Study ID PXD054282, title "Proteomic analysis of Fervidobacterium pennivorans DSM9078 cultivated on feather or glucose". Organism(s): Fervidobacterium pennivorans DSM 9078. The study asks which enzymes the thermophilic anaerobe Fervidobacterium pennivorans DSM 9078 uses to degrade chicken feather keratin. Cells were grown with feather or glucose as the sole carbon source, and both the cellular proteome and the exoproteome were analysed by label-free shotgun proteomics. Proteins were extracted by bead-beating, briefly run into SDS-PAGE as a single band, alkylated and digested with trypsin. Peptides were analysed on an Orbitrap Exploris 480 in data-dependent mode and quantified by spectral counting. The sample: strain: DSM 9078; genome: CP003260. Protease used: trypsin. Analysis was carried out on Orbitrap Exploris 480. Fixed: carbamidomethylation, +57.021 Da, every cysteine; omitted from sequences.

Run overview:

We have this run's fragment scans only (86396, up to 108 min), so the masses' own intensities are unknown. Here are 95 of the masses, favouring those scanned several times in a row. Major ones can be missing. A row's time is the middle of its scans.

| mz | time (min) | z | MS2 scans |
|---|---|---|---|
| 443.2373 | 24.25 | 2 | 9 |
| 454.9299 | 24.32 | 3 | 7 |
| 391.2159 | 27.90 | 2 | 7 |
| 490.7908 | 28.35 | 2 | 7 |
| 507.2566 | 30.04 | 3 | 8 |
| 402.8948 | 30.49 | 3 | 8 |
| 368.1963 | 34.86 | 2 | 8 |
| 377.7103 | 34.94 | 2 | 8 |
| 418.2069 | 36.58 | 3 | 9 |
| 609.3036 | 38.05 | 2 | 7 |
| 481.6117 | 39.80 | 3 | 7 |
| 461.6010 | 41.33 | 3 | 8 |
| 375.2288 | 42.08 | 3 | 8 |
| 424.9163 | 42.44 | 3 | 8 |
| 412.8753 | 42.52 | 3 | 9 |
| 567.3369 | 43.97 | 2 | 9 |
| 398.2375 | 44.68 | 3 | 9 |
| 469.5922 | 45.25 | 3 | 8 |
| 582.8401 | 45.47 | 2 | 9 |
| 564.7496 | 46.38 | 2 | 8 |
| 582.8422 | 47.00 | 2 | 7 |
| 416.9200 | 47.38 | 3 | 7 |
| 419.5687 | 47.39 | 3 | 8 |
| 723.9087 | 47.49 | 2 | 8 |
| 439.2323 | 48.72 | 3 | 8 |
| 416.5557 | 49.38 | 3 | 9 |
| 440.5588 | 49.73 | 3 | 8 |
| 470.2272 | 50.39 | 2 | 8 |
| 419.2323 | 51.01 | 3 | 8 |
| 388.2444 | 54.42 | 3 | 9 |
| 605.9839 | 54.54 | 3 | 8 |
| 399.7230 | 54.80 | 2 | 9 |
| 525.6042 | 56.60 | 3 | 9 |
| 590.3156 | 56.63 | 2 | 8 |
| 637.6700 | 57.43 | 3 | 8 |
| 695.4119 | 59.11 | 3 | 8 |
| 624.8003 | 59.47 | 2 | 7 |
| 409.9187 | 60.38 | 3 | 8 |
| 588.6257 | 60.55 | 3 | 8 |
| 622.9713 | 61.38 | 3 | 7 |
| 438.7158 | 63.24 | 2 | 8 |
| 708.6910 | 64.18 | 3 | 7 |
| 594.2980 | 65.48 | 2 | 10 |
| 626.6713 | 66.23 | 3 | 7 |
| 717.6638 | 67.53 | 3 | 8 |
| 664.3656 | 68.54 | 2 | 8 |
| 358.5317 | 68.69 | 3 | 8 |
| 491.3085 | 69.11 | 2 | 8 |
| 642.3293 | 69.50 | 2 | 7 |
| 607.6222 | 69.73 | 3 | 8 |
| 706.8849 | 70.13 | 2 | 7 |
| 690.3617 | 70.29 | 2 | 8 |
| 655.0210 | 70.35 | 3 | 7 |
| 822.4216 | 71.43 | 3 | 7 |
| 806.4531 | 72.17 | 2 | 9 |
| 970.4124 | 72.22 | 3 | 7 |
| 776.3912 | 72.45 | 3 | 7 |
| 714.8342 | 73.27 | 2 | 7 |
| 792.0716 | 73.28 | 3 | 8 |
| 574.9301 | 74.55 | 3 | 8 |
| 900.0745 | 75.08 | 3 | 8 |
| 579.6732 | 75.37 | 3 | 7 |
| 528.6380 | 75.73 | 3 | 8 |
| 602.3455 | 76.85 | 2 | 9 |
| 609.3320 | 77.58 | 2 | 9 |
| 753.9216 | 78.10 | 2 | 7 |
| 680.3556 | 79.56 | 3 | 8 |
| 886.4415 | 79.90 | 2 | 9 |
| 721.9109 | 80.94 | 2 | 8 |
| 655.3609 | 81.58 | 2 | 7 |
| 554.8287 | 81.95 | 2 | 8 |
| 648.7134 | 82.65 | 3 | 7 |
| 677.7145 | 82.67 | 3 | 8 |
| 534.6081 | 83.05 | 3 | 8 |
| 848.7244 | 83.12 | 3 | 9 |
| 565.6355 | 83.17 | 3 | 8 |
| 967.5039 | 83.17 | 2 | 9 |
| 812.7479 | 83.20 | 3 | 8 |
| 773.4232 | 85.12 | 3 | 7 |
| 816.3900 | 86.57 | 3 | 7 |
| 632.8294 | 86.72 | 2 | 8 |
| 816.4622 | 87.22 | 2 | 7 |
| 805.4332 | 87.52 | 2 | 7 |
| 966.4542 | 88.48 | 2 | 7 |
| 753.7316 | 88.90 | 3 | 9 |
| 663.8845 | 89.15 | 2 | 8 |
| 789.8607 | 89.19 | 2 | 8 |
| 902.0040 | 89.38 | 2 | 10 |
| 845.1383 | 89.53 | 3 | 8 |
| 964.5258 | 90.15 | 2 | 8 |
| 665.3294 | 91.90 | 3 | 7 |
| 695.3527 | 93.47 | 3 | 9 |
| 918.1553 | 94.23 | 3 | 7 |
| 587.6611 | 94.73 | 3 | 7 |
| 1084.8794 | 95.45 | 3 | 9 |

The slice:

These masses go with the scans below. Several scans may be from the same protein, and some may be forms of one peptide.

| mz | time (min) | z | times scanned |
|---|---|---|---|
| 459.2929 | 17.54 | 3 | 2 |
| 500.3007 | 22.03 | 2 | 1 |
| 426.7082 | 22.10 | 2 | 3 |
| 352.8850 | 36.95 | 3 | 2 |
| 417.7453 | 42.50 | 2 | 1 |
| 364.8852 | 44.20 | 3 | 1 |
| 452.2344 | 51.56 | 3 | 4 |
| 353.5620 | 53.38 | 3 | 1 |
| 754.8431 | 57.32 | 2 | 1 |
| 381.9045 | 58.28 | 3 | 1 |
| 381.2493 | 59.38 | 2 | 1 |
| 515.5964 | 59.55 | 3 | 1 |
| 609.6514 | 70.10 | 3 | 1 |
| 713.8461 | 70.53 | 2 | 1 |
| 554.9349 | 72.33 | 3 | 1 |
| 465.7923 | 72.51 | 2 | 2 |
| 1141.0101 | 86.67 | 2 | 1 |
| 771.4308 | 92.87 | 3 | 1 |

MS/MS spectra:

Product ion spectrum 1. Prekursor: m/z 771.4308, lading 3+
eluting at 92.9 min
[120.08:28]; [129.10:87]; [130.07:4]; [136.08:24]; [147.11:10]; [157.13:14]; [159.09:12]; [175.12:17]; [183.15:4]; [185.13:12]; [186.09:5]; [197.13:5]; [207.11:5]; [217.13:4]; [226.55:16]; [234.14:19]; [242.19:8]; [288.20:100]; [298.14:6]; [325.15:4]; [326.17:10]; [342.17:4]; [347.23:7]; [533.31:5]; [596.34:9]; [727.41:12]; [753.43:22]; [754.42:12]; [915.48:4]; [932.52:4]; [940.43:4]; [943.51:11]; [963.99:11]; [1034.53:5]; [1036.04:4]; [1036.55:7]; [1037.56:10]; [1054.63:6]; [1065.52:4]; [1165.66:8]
Shortlist:
#1 LKGQPAEYFIKDYILWISK - 99%
Source protein: Uncharacterized protein (Ferpe_1333, H9UD17)
Assignments:
immonium F 120.08
y1-H2O 129.10
immonium Y 136.08
y1 147.11
immonium W 159.09
y2 234.14
b2 242.19
int(PAE) 298.14
y3 347.23
y4 533.31
y15++ 943.51
b9 1034.53
y17++ 1036.04
y8 1037.56
y9 1165.66

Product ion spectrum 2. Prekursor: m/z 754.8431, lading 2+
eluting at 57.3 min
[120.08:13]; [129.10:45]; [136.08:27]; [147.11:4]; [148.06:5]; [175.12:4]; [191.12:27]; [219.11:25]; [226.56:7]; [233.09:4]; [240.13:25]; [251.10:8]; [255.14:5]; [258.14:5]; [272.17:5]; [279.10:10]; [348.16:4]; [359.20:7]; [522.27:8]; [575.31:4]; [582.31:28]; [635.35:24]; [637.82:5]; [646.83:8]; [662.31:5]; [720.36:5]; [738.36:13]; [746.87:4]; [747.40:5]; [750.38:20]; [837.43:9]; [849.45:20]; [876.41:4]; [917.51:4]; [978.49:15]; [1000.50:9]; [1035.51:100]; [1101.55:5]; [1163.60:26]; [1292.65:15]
Shortlist:
#1 YDETYVYEEGLK - 99%
Source protein: Glycosyl transferase (Ferpe_1859, H9UEG6)
Assignments:
y1-H2O 129.10
immonium Y 136.08
y1 147.11
a2 251.10
b2 279.10
y5 575.31
y6-H2O 720.36
y6 738.36
y7 837.43
y8 1000.50
y9 1101.55

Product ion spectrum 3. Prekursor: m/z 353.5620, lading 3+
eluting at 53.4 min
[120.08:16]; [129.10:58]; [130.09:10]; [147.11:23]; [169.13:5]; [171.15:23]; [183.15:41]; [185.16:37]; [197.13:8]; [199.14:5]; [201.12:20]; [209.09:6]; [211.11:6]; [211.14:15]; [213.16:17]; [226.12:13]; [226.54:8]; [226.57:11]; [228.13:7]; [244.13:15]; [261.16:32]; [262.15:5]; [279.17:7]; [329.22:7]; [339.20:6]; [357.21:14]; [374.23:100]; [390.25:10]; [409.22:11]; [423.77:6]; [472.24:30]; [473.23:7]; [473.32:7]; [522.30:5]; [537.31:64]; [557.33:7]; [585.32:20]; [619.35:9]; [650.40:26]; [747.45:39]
Shortlist:
#1 IVVPIFSRK - 99%
Source protein: Uncharacterized protein (Ferpe_1333, H9UD17)
Assignments:
immonium F 120.08
y1-H2O 129.10
y1-NH3 130.09
y1 147.11
int(VP-CO) 169.13
int(VV-CO) 171.15
int(PI-CO) 183.15
a2 185.16
int(VP) 197.13
int(VV) 199.14
int(PI) 211.14
b2 213.16
y6++ 374.23
y3 390.25
y7++ 423.77
y4 537.31
y5 650.40
y6 747.45

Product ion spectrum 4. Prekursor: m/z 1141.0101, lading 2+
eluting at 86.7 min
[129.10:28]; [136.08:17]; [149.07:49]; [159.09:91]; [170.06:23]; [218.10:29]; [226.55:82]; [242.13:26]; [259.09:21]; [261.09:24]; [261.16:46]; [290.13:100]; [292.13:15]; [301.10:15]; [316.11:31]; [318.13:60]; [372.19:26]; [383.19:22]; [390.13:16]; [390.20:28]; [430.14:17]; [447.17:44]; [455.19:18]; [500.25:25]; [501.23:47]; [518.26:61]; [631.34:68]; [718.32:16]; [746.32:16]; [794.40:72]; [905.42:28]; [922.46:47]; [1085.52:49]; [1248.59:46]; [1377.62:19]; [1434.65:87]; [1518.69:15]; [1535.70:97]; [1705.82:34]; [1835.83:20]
Shortlist:
#1 WMEEGLTGEYYQYLQENK - 99%
Source protein: Uncharacterized protein (Ferpe_1333, H9UD17)
Assignments:
y1-H2O 129.10
immonium Y 136.08
immonium W 159.09
int(EE) 259.09
int(ME) 261.09
y2 261.16
a2 290.13
int(YQ) 292.13
int(EEG) 316.11
b2 318.13
y3-H2O 372.19
int(MEE) 390.13
y3 390.20
b3 447.17
int(YYQ) 455.19
y4-H2O 500.25
y4-NH3 501.23
y4 518.26
y5 631.34
a6 718.32
b6 746.32
y6 794.40
y7 922.46
y8 1085.52
y9 1248.59
y10 1377.62
y11 1434.65
y12-NH3 1518.69
y12 1535.70
y14 1705.82

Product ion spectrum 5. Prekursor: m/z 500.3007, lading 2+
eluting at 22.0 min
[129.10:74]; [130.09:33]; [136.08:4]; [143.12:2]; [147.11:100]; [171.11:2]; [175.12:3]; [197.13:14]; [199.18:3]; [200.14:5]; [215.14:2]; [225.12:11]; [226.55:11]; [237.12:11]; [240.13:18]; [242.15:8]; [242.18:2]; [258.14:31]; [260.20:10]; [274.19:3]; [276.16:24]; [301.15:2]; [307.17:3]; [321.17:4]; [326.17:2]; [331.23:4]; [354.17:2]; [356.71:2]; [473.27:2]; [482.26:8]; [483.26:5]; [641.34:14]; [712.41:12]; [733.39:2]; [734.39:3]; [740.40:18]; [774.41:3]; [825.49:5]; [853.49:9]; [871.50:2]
Shortlist:
#1 NIREQVLK - 90%
Source protein: Glycosyl transferase (Ferpe_1859, H9UEG6)
Assignments:
y1-H2O 129.10
y1-NH3 130.09
y1 147.11
a2 200.14
y2-H2O 242.18
y2 260.20
b5++ 321.17
b5 641.34
a6 712.41
b6 740.40
a7 825.49
b7 853.49

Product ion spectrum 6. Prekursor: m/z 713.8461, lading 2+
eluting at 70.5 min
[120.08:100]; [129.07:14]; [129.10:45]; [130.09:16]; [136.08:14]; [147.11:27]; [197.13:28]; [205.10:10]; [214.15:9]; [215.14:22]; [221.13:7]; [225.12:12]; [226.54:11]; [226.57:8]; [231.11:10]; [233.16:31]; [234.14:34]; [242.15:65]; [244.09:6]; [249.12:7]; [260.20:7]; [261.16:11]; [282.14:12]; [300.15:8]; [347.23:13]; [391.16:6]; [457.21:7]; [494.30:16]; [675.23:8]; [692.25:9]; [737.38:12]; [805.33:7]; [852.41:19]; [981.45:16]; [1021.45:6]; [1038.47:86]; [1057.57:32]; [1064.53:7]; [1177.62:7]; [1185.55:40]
Shortlist:
#1 GALFGEDNEFISK - 99%
Source protein: Glycosyl transferase (Ferpe_1859, H9UEG6)
Assignments:
immonium F 120.08
b2 129.07
y1-H2O 129.10
y1-NH3 130.09
y1 147.11
int(FG) 205.10
a3 214.15
int(LF-CO) 233.16
y2 234.14
b3 242.15
int(NE) 244.09
int(LF) 261.16
y3 347.23
int(NEF) 391.16
y4 494.30
y6 737.38
y7 852.41
y8 981.45
y9-NH3 1021.45
y9 1038.47
y10 1185.55

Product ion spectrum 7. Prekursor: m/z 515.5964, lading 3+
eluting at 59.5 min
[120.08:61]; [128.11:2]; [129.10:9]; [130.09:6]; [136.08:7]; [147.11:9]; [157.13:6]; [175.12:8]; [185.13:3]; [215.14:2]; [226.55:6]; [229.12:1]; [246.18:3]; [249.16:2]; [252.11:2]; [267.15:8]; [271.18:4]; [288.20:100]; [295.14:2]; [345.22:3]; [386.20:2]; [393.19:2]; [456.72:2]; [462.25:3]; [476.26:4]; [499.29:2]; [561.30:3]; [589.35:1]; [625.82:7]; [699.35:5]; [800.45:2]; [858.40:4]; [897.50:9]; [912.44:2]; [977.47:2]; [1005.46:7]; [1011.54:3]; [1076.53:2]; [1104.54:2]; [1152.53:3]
Shortlist:
#1 FFEIRNESEFVK - 99%
Source protein: Glycosyl transferase (Ferpe_1859, H9UEG6)
Assignments:
immonium F 120.08
y1-H2O 129.10
y1-NH3 130.09
y1 147.11
y2 246.18
a2 267.15
b2 295.14
y9++ 561.30
y10++ 625.82
y11++ 699.35
b9 1152.53

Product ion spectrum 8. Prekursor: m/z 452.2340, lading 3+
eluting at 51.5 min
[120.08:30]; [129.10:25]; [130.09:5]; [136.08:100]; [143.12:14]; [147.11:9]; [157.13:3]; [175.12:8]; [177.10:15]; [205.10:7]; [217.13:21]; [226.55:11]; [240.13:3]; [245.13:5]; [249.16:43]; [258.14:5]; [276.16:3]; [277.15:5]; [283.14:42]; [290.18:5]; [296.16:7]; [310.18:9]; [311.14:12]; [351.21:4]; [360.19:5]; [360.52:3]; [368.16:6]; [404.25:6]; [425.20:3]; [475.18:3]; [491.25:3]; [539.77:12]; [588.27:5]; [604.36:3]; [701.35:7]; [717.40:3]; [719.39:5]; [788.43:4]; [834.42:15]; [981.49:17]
Shortlist:
#1 YLPFDDSIKEK - 90%
#2 YLPFDESVKEK - 5%
Different peptides fit this precursor.
Source protein: Uncharacterized protein (Ferpe_1333, H9UD17)
Assignments, taking the likeliest candidate:
immonium F 120.08
y1-H2O 129.10
y1-NH3 130.09
immonium Y 136.08
y1 147.11
int(PF-CO) 217.13
int(PF) 245.13
a2 249.16
y2-H2O 258.14
y2 276.16
b2 277.15
y6++ 360.19
y3 404.25
int(PFDD) 475.18
y8++ 491.25
y9++ 539.77
y5 604.36
y6 719.39
y7 834.42
y8 981.49

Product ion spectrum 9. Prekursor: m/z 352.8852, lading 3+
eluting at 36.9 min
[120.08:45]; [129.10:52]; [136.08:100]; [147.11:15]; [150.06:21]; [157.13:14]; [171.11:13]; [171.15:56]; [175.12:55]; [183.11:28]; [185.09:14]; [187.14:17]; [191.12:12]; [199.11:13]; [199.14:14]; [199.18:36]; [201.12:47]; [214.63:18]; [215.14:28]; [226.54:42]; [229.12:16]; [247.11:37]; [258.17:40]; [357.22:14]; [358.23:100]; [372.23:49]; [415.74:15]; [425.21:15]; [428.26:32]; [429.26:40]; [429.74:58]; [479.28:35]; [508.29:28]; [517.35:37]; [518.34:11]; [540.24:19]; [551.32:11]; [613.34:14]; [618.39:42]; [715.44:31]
Shortlist:
#1 LLDPTTLKR - 99%
Source protein: Uncharacterized protein (Ferpe_1333, H9UD17)
Assignments:
y1 175.12
a2 199.18
y6++ 358.23
y7++ 415.74
y4 517.35
y5 618.39
y6 715.44

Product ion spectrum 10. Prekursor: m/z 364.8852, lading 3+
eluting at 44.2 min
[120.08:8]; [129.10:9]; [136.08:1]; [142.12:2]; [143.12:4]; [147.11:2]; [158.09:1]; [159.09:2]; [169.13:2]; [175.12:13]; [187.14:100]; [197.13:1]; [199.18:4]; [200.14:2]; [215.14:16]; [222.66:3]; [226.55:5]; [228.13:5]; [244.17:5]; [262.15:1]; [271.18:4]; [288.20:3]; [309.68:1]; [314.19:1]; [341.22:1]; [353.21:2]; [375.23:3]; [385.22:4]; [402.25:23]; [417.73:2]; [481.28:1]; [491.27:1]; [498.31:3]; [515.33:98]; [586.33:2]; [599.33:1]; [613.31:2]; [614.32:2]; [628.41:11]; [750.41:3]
Shortlist:
#1 ITKDFLLSR - 70%
Source protein: Glycosyl transferase (Ferpe_1859, H9UEG6), if the peptide is right
Assignments:
immonium F 120.08
y1-NH3 158.09
y1 175.12
a2 187.14
b2-H2O 197.13
b2 215.14
y2 262.15
y5-NH3++ 309.68
y3 375.23
y8-H2O++ 481.28
y6 750.41

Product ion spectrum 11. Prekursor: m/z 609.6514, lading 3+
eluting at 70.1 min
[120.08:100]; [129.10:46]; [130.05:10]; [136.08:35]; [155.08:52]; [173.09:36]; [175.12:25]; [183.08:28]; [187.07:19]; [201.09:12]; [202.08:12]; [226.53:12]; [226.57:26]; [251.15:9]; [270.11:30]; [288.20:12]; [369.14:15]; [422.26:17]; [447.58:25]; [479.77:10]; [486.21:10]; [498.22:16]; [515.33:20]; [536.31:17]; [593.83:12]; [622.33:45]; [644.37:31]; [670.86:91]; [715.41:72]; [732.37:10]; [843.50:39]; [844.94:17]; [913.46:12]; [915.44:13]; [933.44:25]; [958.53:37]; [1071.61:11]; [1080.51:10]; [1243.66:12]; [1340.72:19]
Shortlist:
#1 VSYVYQQLWEKDLR - 60%
Source protein: Uncharacterized protein (Ferpe_1333, H9UD17), if the peptide is right
Assignments:
immonium Y 136.08
y1 175.12
y2 288.20

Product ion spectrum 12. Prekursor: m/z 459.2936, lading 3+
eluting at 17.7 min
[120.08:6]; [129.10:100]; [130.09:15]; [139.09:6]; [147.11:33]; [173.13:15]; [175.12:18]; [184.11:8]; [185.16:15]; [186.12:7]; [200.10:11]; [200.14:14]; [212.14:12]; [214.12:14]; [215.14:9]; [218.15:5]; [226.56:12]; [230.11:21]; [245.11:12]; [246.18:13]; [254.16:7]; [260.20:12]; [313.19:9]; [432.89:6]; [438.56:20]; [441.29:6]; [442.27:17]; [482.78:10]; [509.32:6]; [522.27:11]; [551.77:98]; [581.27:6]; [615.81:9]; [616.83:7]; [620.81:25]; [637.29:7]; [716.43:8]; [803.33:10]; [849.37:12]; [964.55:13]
Shortlist: none found

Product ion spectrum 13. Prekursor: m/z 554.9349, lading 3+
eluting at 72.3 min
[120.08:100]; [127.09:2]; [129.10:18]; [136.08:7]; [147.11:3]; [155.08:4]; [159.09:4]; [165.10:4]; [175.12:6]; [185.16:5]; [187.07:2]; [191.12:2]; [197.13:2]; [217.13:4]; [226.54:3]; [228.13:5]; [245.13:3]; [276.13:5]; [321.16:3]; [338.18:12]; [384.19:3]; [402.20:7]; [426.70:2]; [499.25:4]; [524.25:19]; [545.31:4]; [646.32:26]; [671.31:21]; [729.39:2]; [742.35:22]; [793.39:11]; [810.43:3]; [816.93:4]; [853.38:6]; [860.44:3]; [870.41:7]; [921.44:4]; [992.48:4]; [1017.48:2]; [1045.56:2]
Shortlist:
#1 KGTDPFFQAFGEYR - 99%
Source protein: Uncharacterized protein (Ferpe_1333, H9UD17)
Assignments:
immonium F 120.08
immonium Y 136.08
y1 175.12
int(GE) 187.07
int(PF-CO) 217.13
int(PF) 245.13
int(FQ) 276.13
y2-NH3 321.16
y2 338.18
b4-H2O 384.19
b4 402.20
y7-H2O++ 426.70
b5 499.25
y4 524.25
b6 646.32
y5 671.31
y6 742.35
b7 793.39
y7-NH3 853.38
y7 870.41
b8 921.44
b9 992.48
y8 1017.48

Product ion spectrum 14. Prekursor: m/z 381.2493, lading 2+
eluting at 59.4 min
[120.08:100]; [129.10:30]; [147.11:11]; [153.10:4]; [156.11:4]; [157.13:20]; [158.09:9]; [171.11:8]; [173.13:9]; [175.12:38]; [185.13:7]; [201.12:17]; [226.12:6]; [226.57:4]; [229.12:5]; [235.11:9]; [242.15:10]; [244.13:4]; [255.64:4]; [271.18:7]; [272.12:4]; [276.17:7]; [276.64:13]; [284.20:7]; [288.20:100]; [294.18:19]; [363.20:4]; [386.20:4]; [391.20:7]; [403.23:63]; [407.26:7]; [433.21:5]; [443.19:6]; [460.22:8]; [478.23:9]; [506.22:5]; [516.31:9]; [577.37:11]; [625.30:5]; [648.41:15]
Shortlist:
#1 LAGIIFK - 99%
Source protein: Glycosyl transferase (Ferpe_1859, H9UEG6)
Assignments:
immonium F 120.08
y1-H2O 129.10
y1 147.11
a2 157.13
b2 185.13
b3 242.15
int(GII) 284.20
y2 294.18
y3 407.26
y5 577.37
y6 648.41
Likely co-fragmented peptide: FKDFSIDLR (3+, m/z 380.87): y1 175.12, b2 276.17, y2 288.20, b3 391.20, y3 403.23, y4 516.31, b5 625.30

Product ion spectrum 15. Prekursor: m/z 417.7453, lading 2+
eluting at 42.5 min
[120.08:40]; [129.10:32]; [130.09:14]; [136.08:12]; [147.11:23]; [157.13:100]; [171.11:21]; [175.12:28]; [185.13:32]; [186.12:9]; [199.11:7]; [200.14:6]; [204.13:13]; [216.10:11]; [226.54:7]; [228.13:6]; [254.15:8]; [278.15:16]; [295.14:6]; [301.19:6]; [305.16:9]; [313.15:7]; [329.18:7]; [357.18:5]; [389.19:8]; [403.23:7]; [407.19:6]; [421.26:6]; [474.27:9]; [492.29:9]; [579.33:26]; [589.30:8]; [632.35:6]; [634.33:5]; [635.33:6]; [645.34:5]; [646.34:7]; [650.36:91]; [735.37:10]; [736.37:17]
Shortlist:
#1 AIASAVFR - 99%
Source protein: Glycosyl transferase (Ferpe_1859, H9UEG6)
Assignments:
immonium F 120.08
a2 157.13
int(AV) 171.11
y1 175.12
b2 185.13
y2-NH3 305.16
int(ASAV) 329.18
y3 421.26
y4 492.29
y5 579.33
y6-H2O 632.35
y6 650.36

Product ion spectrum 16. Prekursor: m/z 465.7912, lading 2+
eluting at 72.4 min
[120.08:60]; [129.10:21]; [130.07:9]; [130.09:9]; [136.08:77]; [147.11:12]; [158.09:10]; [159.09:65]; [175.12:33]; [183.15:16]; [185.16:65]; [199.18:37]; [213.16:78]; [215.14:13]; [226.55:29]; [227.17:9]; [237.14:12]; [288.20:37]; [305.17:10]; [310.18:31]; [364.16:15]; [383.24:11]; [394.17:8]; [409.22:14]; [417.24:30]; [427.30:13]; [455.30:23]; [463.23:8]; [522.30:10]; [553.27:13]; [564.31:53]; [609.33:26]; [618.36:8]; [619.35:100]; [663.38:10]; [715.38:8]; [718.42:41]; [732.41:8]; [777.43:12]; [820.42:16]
Relative to scan 3, this peptide measures about 128.10 Da lighter. The peaks in common include scan 3's b2. Moved by the same mass, divided by the ion's charge: that scan's y4 to 409.22 (y3 here), y5 to 522.30 (y4 here), y6 to 619.35 (y5 here), y6++ to 310.18 (y5++ here).
Shortlist:
#1 IVVPIFSR - 99%
Source protein: Uncharacterized protein (Ferpe_1333, H9UD17)
Assignments:
immonium F 120.08
y1-NH3 158.09
y1 175.12
a2 185.16
b2 213.16
y5++ 310.18
y3 409.22
y4 522.30
y5 619.35
y6 718.42
Likely co-fragmented peptide: KVNIYNVFELR (3+, m/z 465.60): y2 288.20, y3 417.24, b4 455.30, y4 564.31, b5 618.36, y5 663.38, y6 777.43

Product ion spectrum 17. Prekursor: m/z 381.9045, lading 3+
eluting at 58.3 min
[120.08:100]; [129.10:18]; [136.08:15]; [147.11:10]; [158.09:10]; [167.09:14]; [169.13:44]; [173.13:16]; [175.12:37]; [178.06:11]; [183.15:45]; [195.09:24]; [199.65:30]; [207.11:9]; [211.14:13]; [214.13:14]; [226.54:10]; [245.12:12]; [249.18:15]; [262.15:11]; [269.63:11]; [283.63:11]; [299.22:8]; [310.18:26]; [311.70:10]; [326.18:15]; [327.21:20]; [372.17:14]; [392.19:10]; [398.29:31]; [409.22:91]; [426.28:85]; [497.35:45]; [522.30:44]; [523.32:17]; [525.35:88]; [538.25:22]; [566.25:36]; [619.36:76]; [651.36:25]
Compared with scan 16, the neutral mass is about 213.12 Da heavier. Shared peaks include that scan's y1, y3, y4, y5 and y5++. Moved by the same mass: that scan's b2 to 426.28 (b4 here).
Shortlist:
#1 GRIVVPIFSR - 99%
Source protein: Uncharacterized protein (Ferpe_1333, H9UD17)
Assignments:
immonium F 120.08
y1-NH3 158.09
y1 175.12
int(PI-CO) 183.15
int(PI) 211.14
b2 214.13
y2-NH3 245.12
a3 299.22
y5++ 310.18
b6++ 311.70
b3 327.21
y3-NH3 392.19
a4 398.29
y3 409.22
b4 426.28
a5 497.35
y4 522.30
b5 525.35
y5 619.36

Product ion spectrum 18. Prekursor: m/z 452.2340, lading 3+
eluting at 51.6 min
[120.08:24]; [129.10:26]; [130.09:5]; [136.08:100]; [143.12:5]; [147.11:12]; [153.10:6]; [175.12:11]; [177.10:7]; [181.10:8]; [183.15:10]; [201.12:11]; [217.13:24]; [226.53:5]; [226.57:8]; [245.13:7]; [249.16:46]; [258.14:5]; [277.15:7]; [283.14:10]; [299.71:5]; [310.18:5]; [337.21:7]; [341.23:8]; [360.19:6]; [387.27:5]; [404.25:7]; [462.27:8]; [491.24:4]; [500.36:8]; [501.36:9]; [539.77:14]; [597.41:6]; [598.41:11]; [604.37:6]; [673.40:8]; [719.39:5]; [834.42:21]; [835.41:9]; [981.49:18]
Same precursor as scan 8 and at about the same time. The peaks in common include that scan's y1, y3, y5, y6, y7, y8, y8++ and y9++.
Shortlist:
#1 YLPFDDSIKEK - 95%
Source protein: Uncharacterized protein (Ferpe_1333, H9UD17)
Assignments:
immonium F 120.08
y1-H2O 129.10
y1-NH3 130.09
immonium Y 136.08
y1 147.11
int(SI) 201.12
int(PF-CO) 217.13
int(PF) 245.13
a2 249.16
y2-H2O 258.14
b2 277.15
y3 404.25
y8++ 491.24
y9++ 539.77
y5 604.37
y6 719.39
y7 834.42
y8 981.49

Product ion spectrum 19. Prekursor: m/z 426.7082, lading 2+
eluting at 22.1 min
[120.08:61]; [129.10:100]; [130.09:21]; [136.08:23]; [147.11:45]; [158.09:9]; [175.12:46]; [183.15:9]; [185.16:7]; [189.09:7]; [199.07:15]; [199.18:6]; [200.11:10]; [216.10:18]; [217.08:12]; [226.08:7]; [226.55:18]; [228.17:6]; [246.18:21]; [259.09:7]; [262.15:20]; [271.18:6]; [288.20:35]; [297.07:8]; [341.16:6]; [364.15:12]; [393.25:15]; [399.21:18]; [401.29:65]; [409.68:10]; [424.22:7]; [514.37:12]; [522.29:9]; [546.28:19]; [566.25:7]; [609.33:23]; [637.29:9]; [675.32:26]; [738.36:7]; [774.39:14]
Shortlist:
#1 NESEFVK - 99%
Source protein: Glycosyl transferase (Ferpe_1859, H9UEG6)
Assignments:
immonium F 120.08
y1-H2O 129.10
y1-NH3 130.09
y1 147.11
a2 216.10
b2-H2O 226.08
y2-H2O 228.17
y2 246.18
int(SEF) 364.15
y3 393.25
y4 522.29
y5 609.33
y6 738.36

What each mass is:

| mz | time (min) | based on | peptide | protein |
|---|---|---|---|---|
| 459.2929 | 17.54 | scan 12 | unlabelled | - |
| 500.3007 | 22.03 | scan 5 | NIREQVLK | Glycosyl transferase (H9UEG6) |
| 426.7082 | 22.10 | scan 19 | NESEFVK | Glycosyl transferase (H9UEG6) |
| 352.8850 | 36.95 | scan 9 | LLDPTTLKR | Uncharacterized protein (H9UD17) |
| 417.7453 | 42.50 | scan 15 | AIASAVFR | Glycosyl transferase (H9UEG6) |
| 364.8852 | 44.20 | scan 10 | ITKDFLLSR (uncertain) | Glycosyl transferase (H9UEG6), if the peptide is right |
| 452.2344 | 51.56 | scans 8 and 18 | YLPFDDSIKEK | Uncharacterized protein (H9UD17) |
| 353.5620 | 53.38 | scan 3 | IVVPIFSRK | Uncharacterized protein (H9UD17) |
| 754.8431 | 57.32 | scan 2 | YDETYVYEEGLK | Glycosyl transferase (H9UEG6) |
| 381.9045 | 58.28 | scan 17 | GRIVVPIFSR | Uncharacterized protein (H9UD17) |
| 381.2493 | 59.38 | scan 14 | LAGIIFK | Glycosyl transferase (H9UEG6) |
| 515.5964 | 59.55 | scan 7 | FFEIRNESEFVK | Glycosyl transferase (H9UEG6) |
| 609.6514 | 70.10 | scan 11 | VSYVYQQLWEKDLR (uncertain) | Uncharacterized protein (H9UD17), if the peptide is right |
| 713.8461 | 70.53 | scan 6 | GALFGEDNEFISK | Glycosyl transferase (H9UEG6) |
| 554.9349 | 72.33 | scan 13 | KGTDPFFQAFGEYR | Uncharacterized protein (H9UD17) |
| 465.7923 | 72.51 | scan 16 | IVVPIFSR | Uncharacterized protein (H9UD17) |
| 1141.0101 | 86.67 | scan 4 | WMEEGLTGEYYQYLQENK | Uncharacterized protein (H9UD17) |
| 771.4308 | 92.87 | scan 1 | LKGQPAEYFIKDYILWISK | Uncharacterized protein (H9UD17) |

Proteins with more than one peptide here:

- Scans 1, 3, 4, 8, 9, 13, 16, 17 and 18: 8 peptides of Uncharacterized protein (Ferpe_1333, H9UD17). These scans cover residues 274-282, 320-343, 355-391 and 410-420 of its 443 residues. Scan 11 may belong here too.
- Scans 2, 5, 6, 7, 14, 15 and 19: 7 peptides of Glycosyl transferase (Ferpe_1859, H9UEG6). These scans cover residues 138-149, 187-199, 213-220, 245-256, 292-299 and 333-339 of its 349 residues. Scan 10 may belong here too.